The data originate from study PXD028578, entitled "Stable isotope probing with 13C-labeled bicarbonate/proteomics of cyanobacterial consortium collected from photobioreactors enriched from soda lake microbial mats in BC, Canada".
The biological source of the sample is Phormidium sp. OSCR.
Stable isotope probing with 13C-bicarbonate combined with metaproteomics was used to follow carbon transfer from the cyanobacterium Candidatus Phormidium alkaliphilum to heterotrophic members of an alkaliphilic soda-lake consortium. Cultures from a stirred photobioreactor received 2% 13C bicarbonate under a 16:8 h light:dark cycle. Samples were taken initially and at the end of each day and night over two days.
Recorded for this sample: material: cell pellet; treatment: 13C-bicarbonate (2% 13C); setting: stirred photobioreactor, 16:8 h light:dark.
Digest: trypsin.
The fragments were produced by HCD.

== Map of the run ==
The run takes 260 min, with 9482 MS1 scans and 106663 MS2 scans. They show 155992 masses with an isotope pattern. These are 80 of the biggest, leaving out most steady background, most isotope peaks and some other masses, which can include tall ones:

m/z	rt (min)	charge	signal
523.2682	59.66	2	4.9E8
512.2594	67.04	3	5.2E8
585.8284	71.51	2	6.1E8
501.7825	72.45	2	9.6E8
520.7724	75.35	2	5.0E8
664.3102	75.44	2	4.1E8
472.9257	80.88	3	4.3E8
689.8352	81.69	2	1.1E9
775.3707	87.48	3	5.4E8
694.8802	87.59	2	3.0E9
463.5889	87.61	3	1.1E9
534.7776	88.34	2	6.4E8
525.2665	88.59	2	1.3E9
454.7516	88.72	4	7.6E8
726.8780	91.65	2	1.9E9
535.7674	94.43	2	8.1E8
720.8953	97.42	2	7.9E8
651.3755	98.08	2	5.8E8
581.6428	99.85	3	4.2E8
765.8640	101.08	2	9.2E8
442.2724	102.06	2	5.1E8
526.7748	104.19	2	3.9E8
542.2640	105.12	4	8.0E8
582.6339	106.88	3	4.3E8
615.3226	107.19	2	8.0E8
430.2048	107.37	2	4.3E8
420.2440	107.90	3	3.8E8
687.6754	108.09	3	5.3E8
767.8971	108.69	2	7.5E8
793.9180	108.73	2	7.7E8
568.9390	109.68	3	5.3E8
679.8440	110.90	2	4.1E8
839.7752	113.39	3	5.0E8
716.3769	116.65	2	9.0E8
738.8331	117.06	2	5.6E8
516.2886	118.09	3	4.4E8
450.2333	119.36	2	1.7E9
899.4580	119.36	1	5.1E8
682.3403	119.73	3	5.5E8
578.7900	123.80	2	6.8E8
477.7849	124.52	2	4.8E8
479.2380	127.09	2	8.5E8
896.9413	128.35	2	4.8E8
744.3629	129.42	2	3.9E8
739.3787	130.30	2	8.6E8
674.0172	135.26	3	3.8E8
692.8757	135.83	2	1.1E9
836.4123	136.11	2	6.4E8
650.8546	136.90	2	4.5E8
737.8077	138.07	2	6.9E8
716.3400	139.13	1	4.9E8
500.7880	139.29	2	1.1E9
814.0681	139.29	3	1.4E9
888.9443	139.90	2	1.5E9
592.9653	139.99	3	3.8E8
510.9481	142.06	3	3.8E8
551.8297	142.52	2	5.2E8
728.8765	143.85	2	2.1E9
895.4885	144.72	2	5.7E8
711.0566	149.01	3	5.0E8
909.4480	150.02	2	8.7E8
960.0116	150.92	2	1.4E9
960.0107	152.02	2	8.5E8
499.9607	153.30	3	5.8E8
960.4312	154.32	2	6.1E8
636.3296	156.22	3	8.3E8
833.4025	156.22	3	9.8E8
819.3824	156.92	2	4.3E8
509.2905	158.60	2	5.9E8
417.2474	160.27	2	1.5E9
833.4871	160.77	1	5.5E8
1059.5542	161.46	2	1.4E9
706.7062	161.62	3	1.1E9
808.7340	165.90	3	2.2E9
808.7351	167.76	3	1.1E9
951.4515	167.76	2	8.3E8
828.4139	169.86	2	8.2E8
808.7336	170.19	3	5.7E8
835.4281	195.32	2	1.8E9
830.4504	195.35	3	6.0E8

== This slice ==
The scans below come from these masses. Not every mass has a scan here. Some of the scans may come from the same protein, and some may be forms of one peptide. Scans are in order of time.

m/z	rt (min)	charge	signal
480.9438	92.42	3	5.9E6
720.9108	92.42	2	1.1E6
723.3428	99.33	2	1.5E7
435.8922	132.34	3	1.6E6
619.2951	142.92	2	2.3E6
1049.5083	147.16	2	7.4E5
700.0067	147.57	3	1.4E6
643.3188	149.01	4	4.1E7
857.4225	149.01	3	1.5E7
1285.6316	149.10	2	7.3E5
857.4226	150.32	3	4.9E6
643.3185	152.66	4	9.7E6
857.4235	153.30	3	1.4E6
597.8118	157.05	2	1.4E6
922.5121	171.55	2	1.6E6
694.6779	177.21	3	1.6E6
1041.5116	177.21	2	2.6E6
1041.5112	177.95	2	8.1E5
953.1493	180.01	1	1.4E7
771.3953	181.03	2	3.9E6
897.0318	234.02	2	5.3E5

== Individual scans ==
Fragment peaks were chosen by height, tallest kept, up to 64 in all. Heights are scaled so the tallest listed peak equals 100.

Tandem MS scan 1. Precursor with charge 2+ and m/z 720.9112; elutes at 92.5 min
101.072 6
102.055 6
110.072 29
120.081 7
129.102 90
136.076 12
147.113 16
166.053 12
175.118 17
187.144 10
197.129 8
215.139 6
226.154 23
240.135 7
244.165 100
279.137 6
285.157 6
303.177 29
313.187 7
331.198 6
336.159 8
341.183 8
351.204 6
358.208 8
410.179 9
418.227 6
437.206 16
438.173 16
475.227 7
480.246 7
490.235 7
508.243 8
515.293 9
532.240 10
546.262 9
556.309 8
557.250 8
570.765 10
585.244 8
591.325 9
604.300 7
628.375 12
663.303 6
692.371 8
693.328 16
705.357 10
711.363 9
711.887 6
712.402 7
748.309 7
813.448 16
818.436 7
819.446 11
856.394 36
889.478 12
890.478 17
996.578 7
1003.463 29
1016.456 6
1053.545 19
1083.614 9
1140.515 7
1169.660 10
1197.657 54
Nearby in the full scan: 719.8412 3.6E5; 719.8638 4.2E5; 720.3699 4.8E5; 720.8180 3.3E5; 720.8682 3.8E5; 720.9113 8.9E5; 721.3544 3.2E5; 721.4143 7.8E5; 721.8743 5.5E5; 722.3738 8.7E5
Fragment assignments:
y1 +K 147.11
y2 +P 244.17
y3 +N 358.21
y8 813.45
b5 515.29
b6 +I 628.38
b10 996.58
b11 +S 1083.61
b12 +N 1197.66
y1-H2O 129.10
y2-H2O 226.15
b4-H2O 341.18
a12 1169.66
parent-NH3++ 712.40
Leading candidate: SASIRIPLTGSNPK, fairly confident, 90%
Probable co-eluting peptide: EEKYAITWSSPK, charge 2, m/z 719.87; its peaks: y3 331.20, y4 418.23, y6 705.36, y7 818.44, y8 889.48

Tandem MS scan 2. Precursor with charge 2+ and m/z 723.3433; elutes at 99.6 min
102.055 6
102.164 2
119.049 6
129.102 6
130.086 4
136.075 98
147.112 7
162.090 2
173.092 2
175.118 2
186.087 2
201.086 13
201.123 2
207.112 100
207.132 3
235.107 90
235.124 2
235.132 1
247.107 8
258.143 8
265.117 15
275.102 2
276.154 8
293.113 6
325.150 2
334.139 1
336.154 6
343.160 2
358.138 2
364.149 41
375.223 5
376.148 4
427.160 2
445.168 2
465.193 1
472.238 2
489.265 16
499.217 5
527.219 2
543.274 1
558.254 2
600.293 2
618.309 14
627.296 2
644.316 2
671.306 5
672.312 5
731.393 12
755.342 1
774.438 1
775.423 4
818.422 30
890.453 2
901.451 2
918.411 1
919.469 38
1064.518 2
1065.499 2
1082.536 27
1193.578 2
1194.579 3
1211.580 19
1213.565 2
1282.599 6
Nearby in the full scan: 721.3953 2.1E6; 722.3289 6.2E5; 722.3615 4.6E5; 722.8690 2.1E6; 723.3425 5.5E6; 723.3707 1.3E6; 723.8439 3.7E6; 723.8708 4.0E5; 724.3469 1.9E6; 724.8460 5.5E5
Fragment assignments: no assignments
Leading candidate: unassigned

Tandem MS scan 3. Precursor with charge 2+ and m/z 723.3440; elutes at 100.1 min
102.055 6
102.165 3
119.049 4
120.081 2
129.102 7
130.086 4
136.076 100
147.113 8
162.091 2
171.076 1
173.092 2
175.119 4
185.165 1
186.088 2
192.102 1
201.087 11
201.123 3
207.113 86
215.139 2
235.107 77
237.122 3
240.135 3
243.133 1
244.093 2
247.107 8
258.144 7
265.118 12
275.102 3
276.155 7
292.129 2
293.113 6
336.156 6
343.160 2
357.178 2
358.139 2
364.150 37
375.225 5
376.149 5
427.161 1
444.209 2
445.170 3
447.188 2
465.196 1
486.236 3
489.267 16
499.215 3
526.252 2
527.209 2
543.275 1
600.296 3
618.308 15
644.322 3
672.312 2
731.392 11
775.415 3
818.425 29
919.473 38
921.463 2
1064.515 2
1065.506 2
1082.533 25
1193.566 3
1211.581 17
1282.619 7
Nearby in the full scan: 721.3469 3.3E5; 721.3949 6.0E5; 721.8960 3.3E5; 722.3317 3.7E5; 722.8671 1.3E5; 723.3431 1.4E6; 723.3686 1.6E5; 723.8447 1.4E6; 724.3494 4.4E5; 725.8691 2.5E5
Fragment assignments: no assignments
Leading candidate: none found

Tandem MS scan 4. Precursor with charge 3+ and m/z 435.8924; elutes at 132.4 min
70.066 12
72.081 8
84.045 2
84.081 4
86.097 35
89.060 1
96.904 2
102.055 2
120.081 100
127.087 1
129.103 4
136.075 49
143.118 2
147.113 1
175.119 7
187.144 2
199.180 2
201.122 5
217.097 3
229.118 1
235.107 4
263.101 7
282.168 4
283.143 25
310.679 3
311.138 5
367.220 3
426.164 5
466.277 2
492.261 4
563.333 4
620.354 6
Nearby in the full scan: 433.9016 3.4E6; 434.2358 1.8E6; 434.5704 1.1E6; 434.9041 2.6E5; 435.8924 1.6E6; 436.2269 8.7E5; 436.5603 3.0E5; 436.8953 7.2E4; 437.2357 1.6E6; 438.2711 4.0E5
Fragment assignments:
y1 +K 147.11
y3 +YR 466.28
y4 +P 563.33
y4++ 282.17
y5 +G 620.35
y5++ 310.68
y6++ +L 367.22
b2 +FY 311.14
y1-H2O 129.10
a2 283.14
internal DL-CO 201.12
internal DL 229.12
internal FD-CO 235.11
internal FD 263.10
internal YFD 426.16
immonium P 70.07
immonium K-NH3 84.08
immonium L/I 86.10
immonium F 120.08
immonium Y 136.08
Leading candidate: FYFDLGPYRK, confident, 99%

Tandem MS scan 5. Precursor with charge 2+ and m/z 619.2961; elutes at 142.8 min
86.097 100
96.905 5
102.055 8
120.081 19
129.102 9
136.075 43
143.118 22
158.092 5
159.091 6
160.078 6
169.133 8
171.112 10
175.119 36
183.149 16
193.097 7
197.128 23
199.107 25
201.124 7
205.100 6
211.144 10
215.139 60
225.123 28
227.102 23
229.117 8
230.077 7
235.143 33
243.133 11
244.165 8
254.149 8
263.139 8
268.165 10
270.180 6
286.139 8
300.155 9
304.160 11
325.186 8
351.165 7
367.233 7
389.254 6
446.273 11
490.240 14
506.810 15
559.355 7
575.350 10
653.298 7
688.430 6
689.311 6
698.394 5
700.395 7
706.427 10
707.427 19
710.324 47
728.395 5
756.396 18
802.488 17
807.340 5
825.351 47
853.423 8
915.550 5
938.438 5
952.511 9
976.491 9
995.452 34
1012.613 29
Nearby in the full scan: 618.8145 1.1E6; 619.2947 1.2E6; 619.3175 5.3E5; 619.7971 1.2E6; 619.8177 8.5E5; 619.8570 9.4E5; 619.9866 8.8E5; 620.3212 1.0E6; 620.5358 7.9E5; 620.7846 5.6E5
Fragment assignments:
y1 +R 175.12
y2 +E 304.16
y3 +W 490.24
y4 +Y 653.30
y5 +G 710.32
y6 +D 825.35
y7 +L 938.44
y8 +G 995.45
b2 +EL 243.13
b3 +G 300.16
y1-NH3 158.09
y6-H2O 807.34
b2-H2O 225.12
a1 102.06
a2 215.14
internal LG-CO 143.12
internal LG 171.11
internal LD-CO 201.12
internal LD 229.12
internal GLD 286.14
immonium L/I 86.10
immonium Y 136.08
immonium W 159.09
Leading candidate: ELGLDGYWER, confident, 99%

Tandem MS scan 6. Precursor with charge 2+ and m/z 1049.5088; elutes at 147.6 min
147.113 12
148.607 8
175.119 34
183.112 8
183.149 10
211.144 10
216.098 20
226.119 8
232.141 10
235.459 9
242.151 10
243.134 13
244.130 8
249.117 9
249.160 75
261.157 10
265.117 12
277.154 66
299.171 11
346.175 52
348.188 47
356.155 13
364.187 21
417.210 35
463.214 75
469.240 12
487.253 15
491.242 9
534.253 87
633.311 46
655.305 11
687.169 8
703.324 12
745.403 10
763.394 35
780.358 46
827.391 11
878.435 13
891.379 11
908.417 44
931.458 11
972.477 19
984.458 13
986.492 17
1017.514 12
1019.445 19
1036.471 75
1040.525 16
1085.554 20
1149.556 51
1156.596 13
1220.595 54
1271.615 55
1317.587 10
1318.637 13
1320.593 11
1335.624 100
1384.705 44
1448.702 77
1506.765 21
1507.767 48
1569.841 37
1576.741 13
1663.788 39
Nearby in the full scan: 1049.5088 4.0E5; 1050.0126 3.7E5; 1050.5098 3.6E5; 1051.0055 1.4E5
Fragment assignments:
y1 +K 147.11
y2 +N 261.16
y3 +S 348.19
y4 +D 463.21
y5 +A 534.25
y6 +V 633.31
y7 +M[Oxidation] 780.36
y8 +Q 908.42
y9 +Q 1036.47
y10 +L 1149.56
y11 +A 1220.60
y12 +D 1335.62
y13 +L 1448.70
y14 +Q 1576.74
y15 +S 1663.79
b2 +YL 277.15
b3 +S 364.19
b7 763.39
b8 +D 878.44
y2-NH3 244.13
y8-NH3 891.38
y9-CH4SO 972.48
y9-NH3 1019.45
y10-CH4SO 1085.55
y11-CH4SO 1156.60
y12-CH4SO 1271.62
y13-CH4SO 1384.71
b3-H2O 346.18
b4-H2O 417.21
b9-H2O 931.46
a2 249.16
parent-CH4SO++ 1017.51
internal SQ 216.10
internal QL 242.15
Leading candidate: YLSASQLDALQQM[Oxidation]VADSNK, confident, 99%

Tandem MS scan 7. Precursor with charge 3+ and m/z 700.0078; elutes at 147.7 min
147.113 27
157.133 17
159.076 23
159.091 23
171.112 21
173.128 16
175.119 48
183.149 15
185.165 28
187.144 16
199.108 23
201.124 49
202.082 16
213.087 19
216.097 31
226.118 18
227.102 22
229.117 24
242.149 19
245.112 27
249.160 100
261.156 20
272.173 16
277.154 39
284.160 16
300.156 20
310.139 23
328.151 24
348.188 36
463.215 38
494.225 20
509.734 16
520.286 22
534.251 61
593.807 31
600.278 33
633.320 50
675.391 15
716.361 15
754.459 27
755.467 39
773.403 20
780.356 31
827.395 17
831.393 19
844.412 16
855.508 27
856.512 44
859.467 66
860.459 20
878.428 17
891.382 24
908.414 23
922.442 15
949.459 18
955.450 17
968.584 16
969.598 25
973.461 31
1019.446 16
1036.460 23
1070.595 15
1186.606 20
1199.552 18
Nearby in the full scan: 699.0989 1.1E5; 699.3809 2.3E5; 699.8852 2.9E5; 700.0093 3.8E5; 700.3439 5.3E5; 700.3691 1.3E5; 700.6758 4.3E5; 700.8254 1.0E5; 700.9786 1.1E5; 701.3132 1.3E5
The same neutral mass as scan 6, at another charge and at about the same time. Recurring here: that scan's y1, y2, y3, y4, y5, y6, y7 and y8.
Fragment assignments:
y1 +K 147.11
y2 +N 261.16
y3 +S 348.19
y4 +D 463.22
y5 +A 534.25
y6 +V 633.32
y7 +M[Oxidation] 780.36
y8 +Q 908.41
b2 +YL 277.15
b8 878.43
b9 +A 949.46
y7-CH4SO 716.36
y8-CH4SO 844.41
y8-NH3 891.38
y9-NH3 1019.45
y9-H2O++ 509.73
a2 249.16
internal LDA 300.16
Leading candidate: YLSASQLDALQQM[Oxidation]VADSNK, confident, 99%

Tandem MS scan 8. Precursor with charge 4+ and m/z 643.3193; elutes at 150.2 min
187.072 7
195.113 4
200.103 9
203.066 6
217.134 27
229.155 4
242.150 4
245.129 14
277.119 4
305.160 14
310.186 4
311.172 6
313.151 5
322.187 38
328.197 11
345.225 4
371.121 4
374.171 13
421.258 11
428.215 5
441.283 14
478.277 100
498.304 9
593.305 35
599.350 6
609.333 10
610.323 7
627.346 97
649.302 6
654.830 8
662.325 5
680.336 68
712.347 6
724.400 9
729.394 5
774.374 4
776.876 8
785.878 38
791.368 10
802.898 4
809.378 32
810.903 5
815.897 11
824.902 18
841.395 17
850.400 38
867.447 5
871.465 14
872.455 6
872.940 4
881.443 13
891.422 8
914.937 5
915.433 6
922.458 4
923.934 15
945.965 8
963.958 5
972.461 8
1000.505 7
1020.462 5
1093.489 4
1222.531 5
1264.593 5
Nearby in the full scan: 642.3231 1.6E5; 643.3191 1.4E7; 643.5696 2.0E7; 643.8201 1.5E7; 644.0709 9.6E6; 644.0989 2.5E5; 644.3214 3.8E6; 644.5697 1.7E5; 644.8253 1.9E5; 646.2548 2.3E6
Fragment assignments:
y2 +FR 322.19
y3 +V 421.26
y4 +G 478.28
y5 +D 593.31
y6 +S 680.34
y7 +E 809.38
y8 +L 922.46
y11++ +RET 654.83
y12++ +D 712.35
y13++ +F 785.88
y14++ +E 850.40
y15++ +F 923.93
y16++ +P 972.46
b3 +KAQ 328.20
b4 +L 441.28
b5 +G 498.30
b6 +E 627.35
b7 +P 724.40
b8 +F 871.47
b9 +E 1000.51
b13++ 774.37
b14++ +T 824.90
b15++ +L 881.44
b16++ +E 945.97
y2-NH3 305.16
y6-H2O 662.33
y7-H2O 791.37
y13-H2O++ 776.88
y14-H2O++ 841.40
y15-H2O++ 914.94
b3-H2O 310.19
b3-NH3 311.17
b6-H2O 609.33
b6-NH3 610.32
b14-H2O++ 815.90
a6 599.35
internal GE 187.07
internal AQ 200.10
internal SD 203.07
internal PF-CO 217.13
internal QL 242.15
internal PF 245.13
internal FE 277.12
internal EPF 374.17
internal QLGE 428.22
y15-H2O++ isotope 915.43
Leading candidate: KAQLGEPFEFDRETLESDGVFR, confident, 99%

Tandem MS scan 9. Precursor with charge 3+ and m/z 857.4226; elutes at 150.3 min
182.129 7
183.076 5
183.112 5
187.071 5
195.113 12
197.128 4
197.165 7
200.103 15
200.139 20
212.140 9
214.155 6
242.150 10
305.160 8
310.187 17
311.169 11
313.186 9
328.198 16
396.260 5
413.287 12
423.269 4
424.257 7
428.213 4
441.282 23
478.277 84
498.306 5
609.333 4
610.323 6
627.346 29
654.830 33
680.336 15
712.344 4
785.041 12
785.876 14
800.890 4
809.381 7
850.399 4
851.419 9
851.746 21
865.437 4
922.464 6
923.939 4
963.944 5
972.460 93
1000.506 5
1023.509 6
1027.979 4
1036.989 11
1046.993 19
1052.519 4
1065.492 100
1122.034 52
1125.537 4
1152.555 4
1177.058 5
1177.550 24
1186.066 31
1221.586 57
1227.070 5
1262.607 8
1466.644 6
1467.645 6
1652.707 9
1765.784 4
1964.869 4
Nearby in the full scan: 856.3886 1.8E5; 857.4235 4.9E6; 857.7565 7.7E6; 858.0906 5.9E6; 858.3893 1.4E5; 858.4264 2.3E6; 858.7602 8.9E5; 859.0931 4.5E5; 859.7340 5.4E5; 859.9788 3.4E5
The same neutral mass as scan 8, at another charge and at about the same time. Recurring here: scan 8's y7, y8, y11++, y12++, y13++, y14++, y15++ and y16++.
Fragment assignments:
y4 478.28
y6 +SD 680.34
y7 +E 809.38
y8 +L 922.46
y9 +T 1023.51
y10 +E 1152.56
y11++ +R 654.83
y12++ +D 712.34
y13++ +F 785.88
y14++ +E 850.40
y15++ +F 923.94
y16++ +P 972.46
y17++ +E 1036.99
y18++ +G 1065.49
y19++ +L 1122.03
y20++ +Q 1186.07
y21++ +A 1221.59
b2 +KA 200.14
b3 +Q 328.20
b4 +L 441.28
b5 +G 498.31
b6 +E 627.35
b9 +PFE 1000.51
b11 +FD 1262.61
b18++ 1046.99
y2-NH3 305.16
y16-NH3++ 963.94
y17-H2O++ 1027.98
y20-H2O++ 1177.06
y20-NH3++ 1177.55
b2-H2O 182.13
b2-NH3 183.11
b3-H2O 310.19
b3-NH3 311.17
b4-H2O 423.27
b4-NH3 424.26
b4-H2O++ 212.14
b6-H2O 609.33
b6-NH3 610.32
a4 413.29
parent-H2O+++ 851.42
parent-NH3+++ 851.75
internal GE 187.07
internal AQ 200.10
internal QL-CO 214.16
internal QL 242.15
internal AQL 313.19
internal QLGE 428.21
Leading candidate: KAQLGEPFEFDRETLESDGVFR, confident, 99%

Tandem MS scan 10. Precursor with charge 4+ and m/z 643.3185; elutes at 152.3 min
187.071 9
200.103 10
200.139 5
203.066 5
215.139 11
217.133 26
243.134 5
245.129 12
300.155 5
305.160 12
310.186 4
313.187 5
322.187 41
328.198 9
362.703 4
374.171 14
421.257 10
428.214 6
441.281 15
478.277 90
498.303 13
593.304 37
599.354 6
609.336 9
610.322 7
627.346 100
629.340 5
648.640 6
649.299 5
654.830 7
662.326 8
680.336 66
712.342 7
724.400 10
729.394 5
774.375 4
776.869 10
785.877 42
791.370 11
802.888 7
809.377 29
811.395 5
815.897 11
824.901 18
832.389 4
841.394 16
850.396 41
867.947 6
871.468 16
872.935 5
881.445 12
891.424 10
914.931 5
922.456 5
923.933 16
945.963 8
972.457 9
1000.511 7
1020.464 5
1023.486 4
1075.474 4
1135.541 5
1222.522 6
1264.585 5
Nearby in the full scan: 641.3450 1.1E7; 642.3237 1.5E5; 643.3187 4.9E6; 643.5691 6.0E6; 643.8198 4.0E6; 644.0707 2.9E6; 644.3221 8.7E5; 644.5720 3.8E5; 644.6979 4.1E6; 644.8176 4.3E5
Same neutral mass as scan 9, in a different charge state, but 2 min later. Recurring here: that scan's y7, y8, y11++, y12++, y13++, y14++, y15++ and y16++.
Fragment assignments:
y2 +FR 322.19
y3 +V 421.26
y4 +G 478.28
y5 +D 593.30
y6 +S 680.34
y7 +E 809.38
y8 +L 922.46
y11++ +RET 654.83
y12++ +D 712.34
y13++ +F 785.88
y14++ +E 850.40
y15++ +F 923.93
y16++ +P 972.46
y16+++ 648.64
b2 +KA 200.14
b3 +Q 328.20
b4 +L 441.28
b5 +G 498.30
b6 +E 627.35
b7 +P 724.40
b7++ 362.70
b8 +F 871.47
b9 +E 1000.51
b13++ 774.38
b14++ +T 824.90
b15++ +L 881.45
b16++ +E 945.96
y2-NH3 305.16
y6-H2O 662.33
y7-H2O 791.37
y13-H2O++ 776.87
y14-H2O++ 841.39
y15-H2O++ 914.93
b3-H2O 310.19
b6-H2O 609.34
b6-NH3 610.32
b14-H2O++ 815.90
b15-NH3++ 872.94
a6 599.35
internal GE 187.07
internal AQ 200.10
internal SD 203.07
internal TL 215.14
internal PF-CO 217.13
internal LE 243.13
internal PF 245.13
internal LGE 300.16
internal AQL 313.19
internal EPF 374.17
internal QLGE 428.21
Leading candidate: KAQLGEPFEFDRETLESDGVFR, confident, 99%

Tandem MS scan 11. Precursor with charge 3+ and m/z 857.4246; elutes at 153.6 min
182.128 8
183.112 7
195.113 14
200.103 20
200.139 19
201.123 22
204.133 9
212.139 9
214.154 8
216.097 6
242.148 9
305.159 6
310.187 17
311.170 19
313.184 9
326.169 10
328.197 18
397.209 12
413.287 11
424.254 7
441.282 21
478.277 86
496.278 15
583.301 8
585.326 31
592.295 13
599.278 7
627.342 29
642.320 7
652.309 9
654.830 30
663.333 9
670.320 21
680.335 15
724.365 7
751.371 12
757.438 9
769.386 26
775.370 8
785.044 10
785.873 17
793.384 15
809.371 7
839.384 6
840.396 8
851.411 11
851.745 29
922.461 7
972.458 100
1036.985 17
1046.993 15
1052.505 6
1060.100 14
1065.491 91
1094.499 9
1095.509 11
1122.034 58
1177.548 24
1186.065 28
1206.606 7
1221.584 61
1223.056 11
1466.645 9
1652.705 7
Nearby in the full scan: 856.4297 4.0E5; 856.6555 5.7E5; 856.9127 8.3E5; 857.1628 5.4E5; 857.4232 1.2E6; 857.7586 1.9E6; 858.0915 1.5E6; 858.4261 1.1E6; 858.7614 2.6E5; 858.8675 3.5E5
Same neutral mass as scan 8, at another charge, but 3 min later. Shared peaks include that scan's b6, y4, y6, y7, y8, y11++, y13++ and y16++.
Fragment assignments:
y4 478.28
y6 +SD 680.34
y7 +E 809.37
y8 +L 922.46
y11++ +RET 654.83
y13++ +FD 785.87
y16++ +PFE 972.46
y17++ +E 1036.99
y18++ +G 1065.49
y19++ +L 1122.03
y20++ +Q 1186.07
y21++ +A 1221.58
b2 +KA 200.14
b3 +Q 328.20
b4 +L 441.28
b6 +GE 627.34
b18++ 1046.99
y2-NH3 305.16
y20-NH3++ 1177.55
b2-H2O 182.13
b2-NH3 183.11
b3-H2O 310.19
b3-NH3 311.17
b4-NH3 424.25
b4-H2O++ 212.14
a4 413.29
parent-H2O+++ 851.41
parent-NH3+++ 851.75
internal AQ 200.10
internal QL-CO 214.15
internal QL 242.15
internal AQL 313.18
internal LGEP 397.21
Leading candidate: KAQLGEPFEFDRETLESDGVFR, confident, 99%

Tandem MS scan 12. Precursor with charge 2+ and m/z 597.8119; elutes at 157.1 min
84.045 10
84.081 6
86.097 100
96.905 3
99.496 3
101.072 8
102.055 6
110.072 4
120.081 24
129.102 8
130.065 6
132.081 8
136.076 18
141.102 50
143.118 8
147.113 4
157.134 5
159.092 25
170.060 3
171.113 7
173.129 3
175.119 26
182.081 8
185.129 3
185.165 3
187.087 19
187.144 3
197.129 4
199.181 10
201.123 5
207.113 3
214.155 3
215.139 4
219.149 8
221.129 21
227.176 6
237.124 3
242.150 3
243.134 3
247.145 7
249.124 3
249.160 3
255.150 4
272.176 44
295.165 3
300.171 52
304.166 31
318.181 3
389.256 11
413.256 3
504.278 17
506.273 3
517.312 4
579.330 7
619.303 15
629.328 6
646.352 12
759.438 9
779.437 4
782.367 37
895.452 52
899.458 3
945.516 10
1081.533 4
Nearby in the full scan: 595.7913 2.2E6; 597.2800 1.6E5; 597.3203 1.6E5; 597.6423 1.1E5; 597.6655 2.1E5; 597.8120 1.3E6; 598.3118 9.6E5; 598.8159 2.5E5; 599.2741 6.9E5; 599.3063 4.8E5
Fragment assignments:
y1 +R 175.12
y4 +TID 504.28
y5 +D 619.30
y6 +Y 782.37
y7 +L 895.45
y8 +W 1081.53
b2 +LW 300.17
b3 +L 413.26
a2 272.18
internal TI-CO 187.14
internal TI-H2O 197.13
internal TI 215.14
immonium L/I 86.10
immonium Y 136.08
immonium W 159.09
Leading candidate: LWLYDTIDR, confident, 99%

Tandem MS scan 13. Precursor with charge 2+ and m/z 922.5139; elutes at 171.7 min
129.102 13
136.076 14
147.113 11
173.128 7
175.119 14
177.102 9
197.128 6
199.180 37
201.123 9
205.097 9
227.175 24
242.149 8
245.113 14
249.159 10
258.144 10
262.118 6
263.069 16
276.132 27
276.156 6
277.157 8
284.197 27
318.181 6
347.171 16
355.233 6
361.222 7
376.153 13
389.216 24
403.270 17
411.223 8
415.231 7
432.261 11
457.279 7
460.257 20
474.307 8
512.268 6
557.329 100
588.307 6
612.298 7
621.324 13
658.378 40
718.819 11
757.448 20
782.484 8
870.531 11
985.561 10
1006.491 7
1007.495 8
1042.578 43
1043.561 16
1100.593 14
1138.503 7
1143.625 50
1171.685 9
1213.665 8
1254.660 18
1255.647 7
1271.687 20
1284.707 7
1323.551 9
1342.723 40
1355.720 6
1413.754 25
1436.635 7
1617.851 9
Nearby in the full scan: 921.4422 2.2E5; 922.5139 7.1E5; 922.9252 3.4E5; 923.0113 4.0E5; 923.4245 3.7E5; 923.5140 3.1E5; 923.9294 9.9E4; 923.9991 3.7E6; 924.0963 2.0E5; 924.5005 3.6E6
Fragment assignments:
y1 +K 147.11
y2 +E 276.16
y5 +PAL 557.33
y6 +T 658.38
y7 +V 757.45
y8 +I 870.53
y9 +D 985.56
y10 +G 1042.58
y11 +T 1143.63
y12 +Q 1271.69
y13 +A 1342.72
y14 +A 1413.75
y16 +GF 1617.85
b2 +LI 227.18
b3 +G 284.20
y1-H2O 129.10
y2-H2O 258.14
y12-NH3 1254.66
a2 199.18
internal VT-CO 173.13
internal GF-CO 177.10
internal VT 201.12
internal GF 205.10
internal IGF 318.18
internal GFAA 347.17
internal IGFA 389.22
internal PALE 411.22
Leading candidate: LIGFAAQTGDIVTPALEK, confident, 99%

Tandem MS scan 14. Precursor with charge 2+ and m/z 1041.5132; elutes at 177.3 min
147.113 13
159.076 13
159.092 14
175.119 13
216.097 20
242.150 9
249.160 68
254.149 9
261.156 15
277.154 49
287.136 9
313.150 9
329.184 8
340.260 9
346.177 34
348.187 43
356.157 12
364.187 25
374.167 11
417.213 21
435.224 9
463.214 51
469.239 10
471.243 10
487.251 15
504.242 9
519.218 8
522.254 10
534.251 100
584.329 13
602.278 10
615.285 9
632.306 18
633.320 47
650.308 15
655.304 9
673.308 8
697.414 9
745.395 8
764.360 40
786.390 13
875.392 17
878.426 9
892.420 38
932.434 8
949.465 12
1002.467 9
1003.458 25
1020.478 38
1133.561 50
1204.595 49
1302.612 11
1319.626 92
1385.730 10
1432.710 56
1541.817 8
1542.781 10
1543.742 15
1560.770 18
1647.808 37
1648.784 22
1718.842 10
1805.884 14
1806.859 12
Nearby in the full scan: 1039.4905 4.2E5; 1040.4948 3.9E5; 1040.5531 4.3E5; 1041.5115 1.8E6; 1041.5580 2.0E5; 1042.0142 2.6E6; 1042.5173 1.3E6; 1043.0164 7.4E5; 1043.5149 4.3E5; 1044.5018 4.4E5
Relative to scan 7, this peptide measures about 15.99 Da lighter. Recurring here: that scan's b8, b9, y1, y2, y3, y4, y5 and y6. Shifted by that mass: scan 7's y7 to 764.36, y8 to 892.42.
Fragment assignments:
y1 +K 147.11
y2 +N 261.16
y3 +S 348.19
y4 +D 463.21
y5 +A 534.25
y6 +V 633.32
y7 +M 764.36
y8 +Q 892.42
y9 +Q 1020.48
y10 +L 1133.56
y11 +A 1204.60
y12 +D 1319.63
y13 +L 1432.71
y14 +Q 1560.77
y15 +S 1647.81
y16 +A 1718.84
y17 +S 1805.88
b2 +YL 277.15
b3 +S 364.19
b4 +A 435.22
b5 +S 522.25
b6 +Q 650.31
b8 +LD 878.43
b9 +A 949.47
y8-NH3 875.39
y9-H2O 1002.47
y9-NH3 1003.46
y14-NH3 1543.74
b3-H2O 346.18
b4-H2O 417.21
b5-H2O 504.24
b6-H2O 632.31
b7-H2O 745.40
b9-NH3 932.43
a2 249.16
internal SA 159.08
internal SQ 216.10
internal QL 242.15
internal ASQ 287.14
internal SQL 329.18
internal SASQ 374.17
Leading candidate: YLSASQLDALQQMVADSNK, confident, 99%

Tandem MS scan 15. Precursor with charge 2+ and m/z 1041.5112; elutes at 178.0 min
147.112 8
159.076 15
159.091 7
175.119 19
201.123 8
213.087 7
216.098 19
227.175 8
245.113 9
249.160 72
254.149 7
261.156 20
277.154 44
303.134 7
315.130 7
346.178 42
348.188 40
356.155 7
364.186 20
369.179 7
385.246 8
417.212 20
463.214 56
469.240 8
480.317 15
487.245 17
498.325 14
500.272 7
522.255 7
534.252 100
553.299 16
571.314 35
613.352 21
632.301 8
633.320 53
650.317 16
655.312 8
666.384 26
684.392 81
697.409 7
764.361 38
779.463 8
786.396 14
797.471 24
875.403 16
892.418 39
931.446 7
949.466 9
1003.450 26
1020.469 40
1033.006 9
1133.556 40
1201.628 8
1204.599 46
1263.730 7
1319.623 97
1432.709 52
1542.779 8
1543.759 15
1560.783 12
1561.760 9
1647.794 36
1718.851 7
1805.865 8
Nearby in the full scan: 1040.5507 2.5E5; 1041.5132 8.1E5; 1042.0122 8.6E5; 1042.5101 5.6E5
Same precursor as scan 14. Shared peaks include scan 14's y9, y10, y11, y12, y13, y15, y16 and y17.
Fragment assignments:
y1 +K 147.11
y2 +N 261.16
y3 +S 348.19
y4 +D 463.21
y5 +A 534.25
y6 +V 633.32
y7 +M 764.36
y8 +Q 892.42
y9 +Q 1020.47
y10 +L 1133.56
y11 +A 1204.60
y12 +D 1319.62
y13 +L 1432.71
y15 +SQ 1647.79
y16 +A 1718.85
y17 +S 1805.87
b2 +YL 277.15
b3 +S 364.19
b5 +AS 522.26
b6 +Q 650.32
b9 +LDA 949.47
y9-NH3 1003.45
b3-H2O 346.18
b4-H2O 417.21
b6-H2O 632.30
b9-H2O 931.45
a2 249.16
parent-NH3++ 1033.01
internal SA 159.08
internal LS 201.12
internal SQ 216.10
Leading candidate: YLSASQLDALQQMVADSNK, confident, 99%

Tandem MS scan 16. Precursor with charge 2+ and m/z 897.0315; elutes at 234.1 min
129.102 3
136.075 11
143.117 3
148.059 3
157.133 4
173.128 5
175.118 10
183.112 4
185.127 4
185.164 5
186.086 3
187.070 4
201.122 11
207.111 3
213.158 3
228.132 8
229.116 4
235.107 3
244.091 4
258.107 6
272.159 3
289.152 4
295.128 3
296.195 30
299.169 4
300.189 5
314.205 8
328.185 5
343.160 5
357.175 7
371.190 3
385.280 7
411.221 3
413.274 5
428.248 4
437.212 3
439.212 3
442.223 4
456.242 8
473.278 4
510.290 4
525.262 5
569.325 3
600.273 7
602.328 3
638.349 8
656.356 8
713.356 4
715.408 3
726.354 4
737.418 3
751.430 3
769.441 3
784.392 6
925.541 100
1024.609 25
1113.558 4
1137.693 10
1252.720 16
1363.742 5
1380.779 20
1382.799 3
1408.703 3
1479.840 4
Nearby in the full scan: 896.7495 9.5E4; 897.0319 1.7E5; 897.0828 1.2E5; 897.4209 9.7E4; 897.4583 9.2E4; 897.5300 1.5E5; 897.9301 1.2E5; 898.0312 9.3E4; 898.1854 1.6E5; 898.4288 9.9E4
Fragment assignments:
y1 +R 175.12
y4 +QVA 473.28
y5 +E 602.33
y6 +L 715.41
y8 +PI 925.54
y9 +V 1024.61
y10 +L 1137.69
y11 +D 1252.72
y12 +Q 1380.78
y13 +V 1479.84
b2 +IS 201.12
b3 +L 314.21
b4 +V 413.27
b6 +QD 656.36
b7 +L 769.44
y12-NH3 1363.74
b2-H2O 183.11
b3-H2O 296.20
b6-H2O 638.35
b7-H2O 751.43
a2 173.13
a4 385.28
internal LV-CO 185.16
internal LV 213.16
internal VQ 228.13
internal DL 229.12
internal QD 244.09
internal EQ 258.11
internal QVA 299.17
internal SLV 300.19
internal DLV 328.19
internal VQD 343.16
internal QDL 357.18
internal LEQ 371.19
internal SLVQ 428.25
internal LVQD 456.24
Leading candidate: ISLVQDLVPILEQVAR, confident, 99%

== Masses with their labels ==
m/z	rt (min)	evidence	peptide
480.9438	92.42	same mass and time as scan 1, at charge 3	SASIRIPLTGSNPK
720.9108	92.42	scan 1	SASIRIPLTGSNPK
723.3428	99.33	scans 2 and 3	unassigned
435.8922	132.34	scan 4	FYFDLGPYRK
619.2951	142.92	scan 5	ELGLDGYWER
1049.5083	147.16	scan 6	YLSASQLDALQQM[Oxidation]VADSNK
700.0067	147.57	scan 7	YLSASQLDALQQM[Oxidation]VADSNK
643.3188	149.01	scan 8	KAQLGEPFEFDRETLESDGVFR
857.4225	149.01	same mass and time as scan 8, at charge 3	KAQLGEPFEFDRETLESDGVFR
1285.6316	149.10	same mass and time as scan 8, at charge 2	KAQLGEPFEFDRETLESDGVFR
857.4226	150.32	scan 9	KAQLGEPFEFDRETLESDGVFR
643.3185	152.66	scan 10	KAQLGEPFEFDRETLESDGVFR
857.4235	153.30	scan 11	KAQLGEPFEFDRETLESDGVFR
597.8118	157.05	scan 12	LWLYDTIDR
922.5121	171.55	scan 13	LIGFAAQTGDIVTPALEK
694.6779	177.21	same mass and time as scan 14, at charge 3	YLSASQLDALQQMVADSNK
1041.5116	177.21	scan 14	YLSASQLDALQQMVADSNK
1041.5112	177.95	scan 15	YLSASQLDALQQMVADSNK
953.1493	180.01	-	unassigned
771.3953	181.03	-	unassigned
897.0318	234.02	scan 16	ISLVQDLVPILEQVAR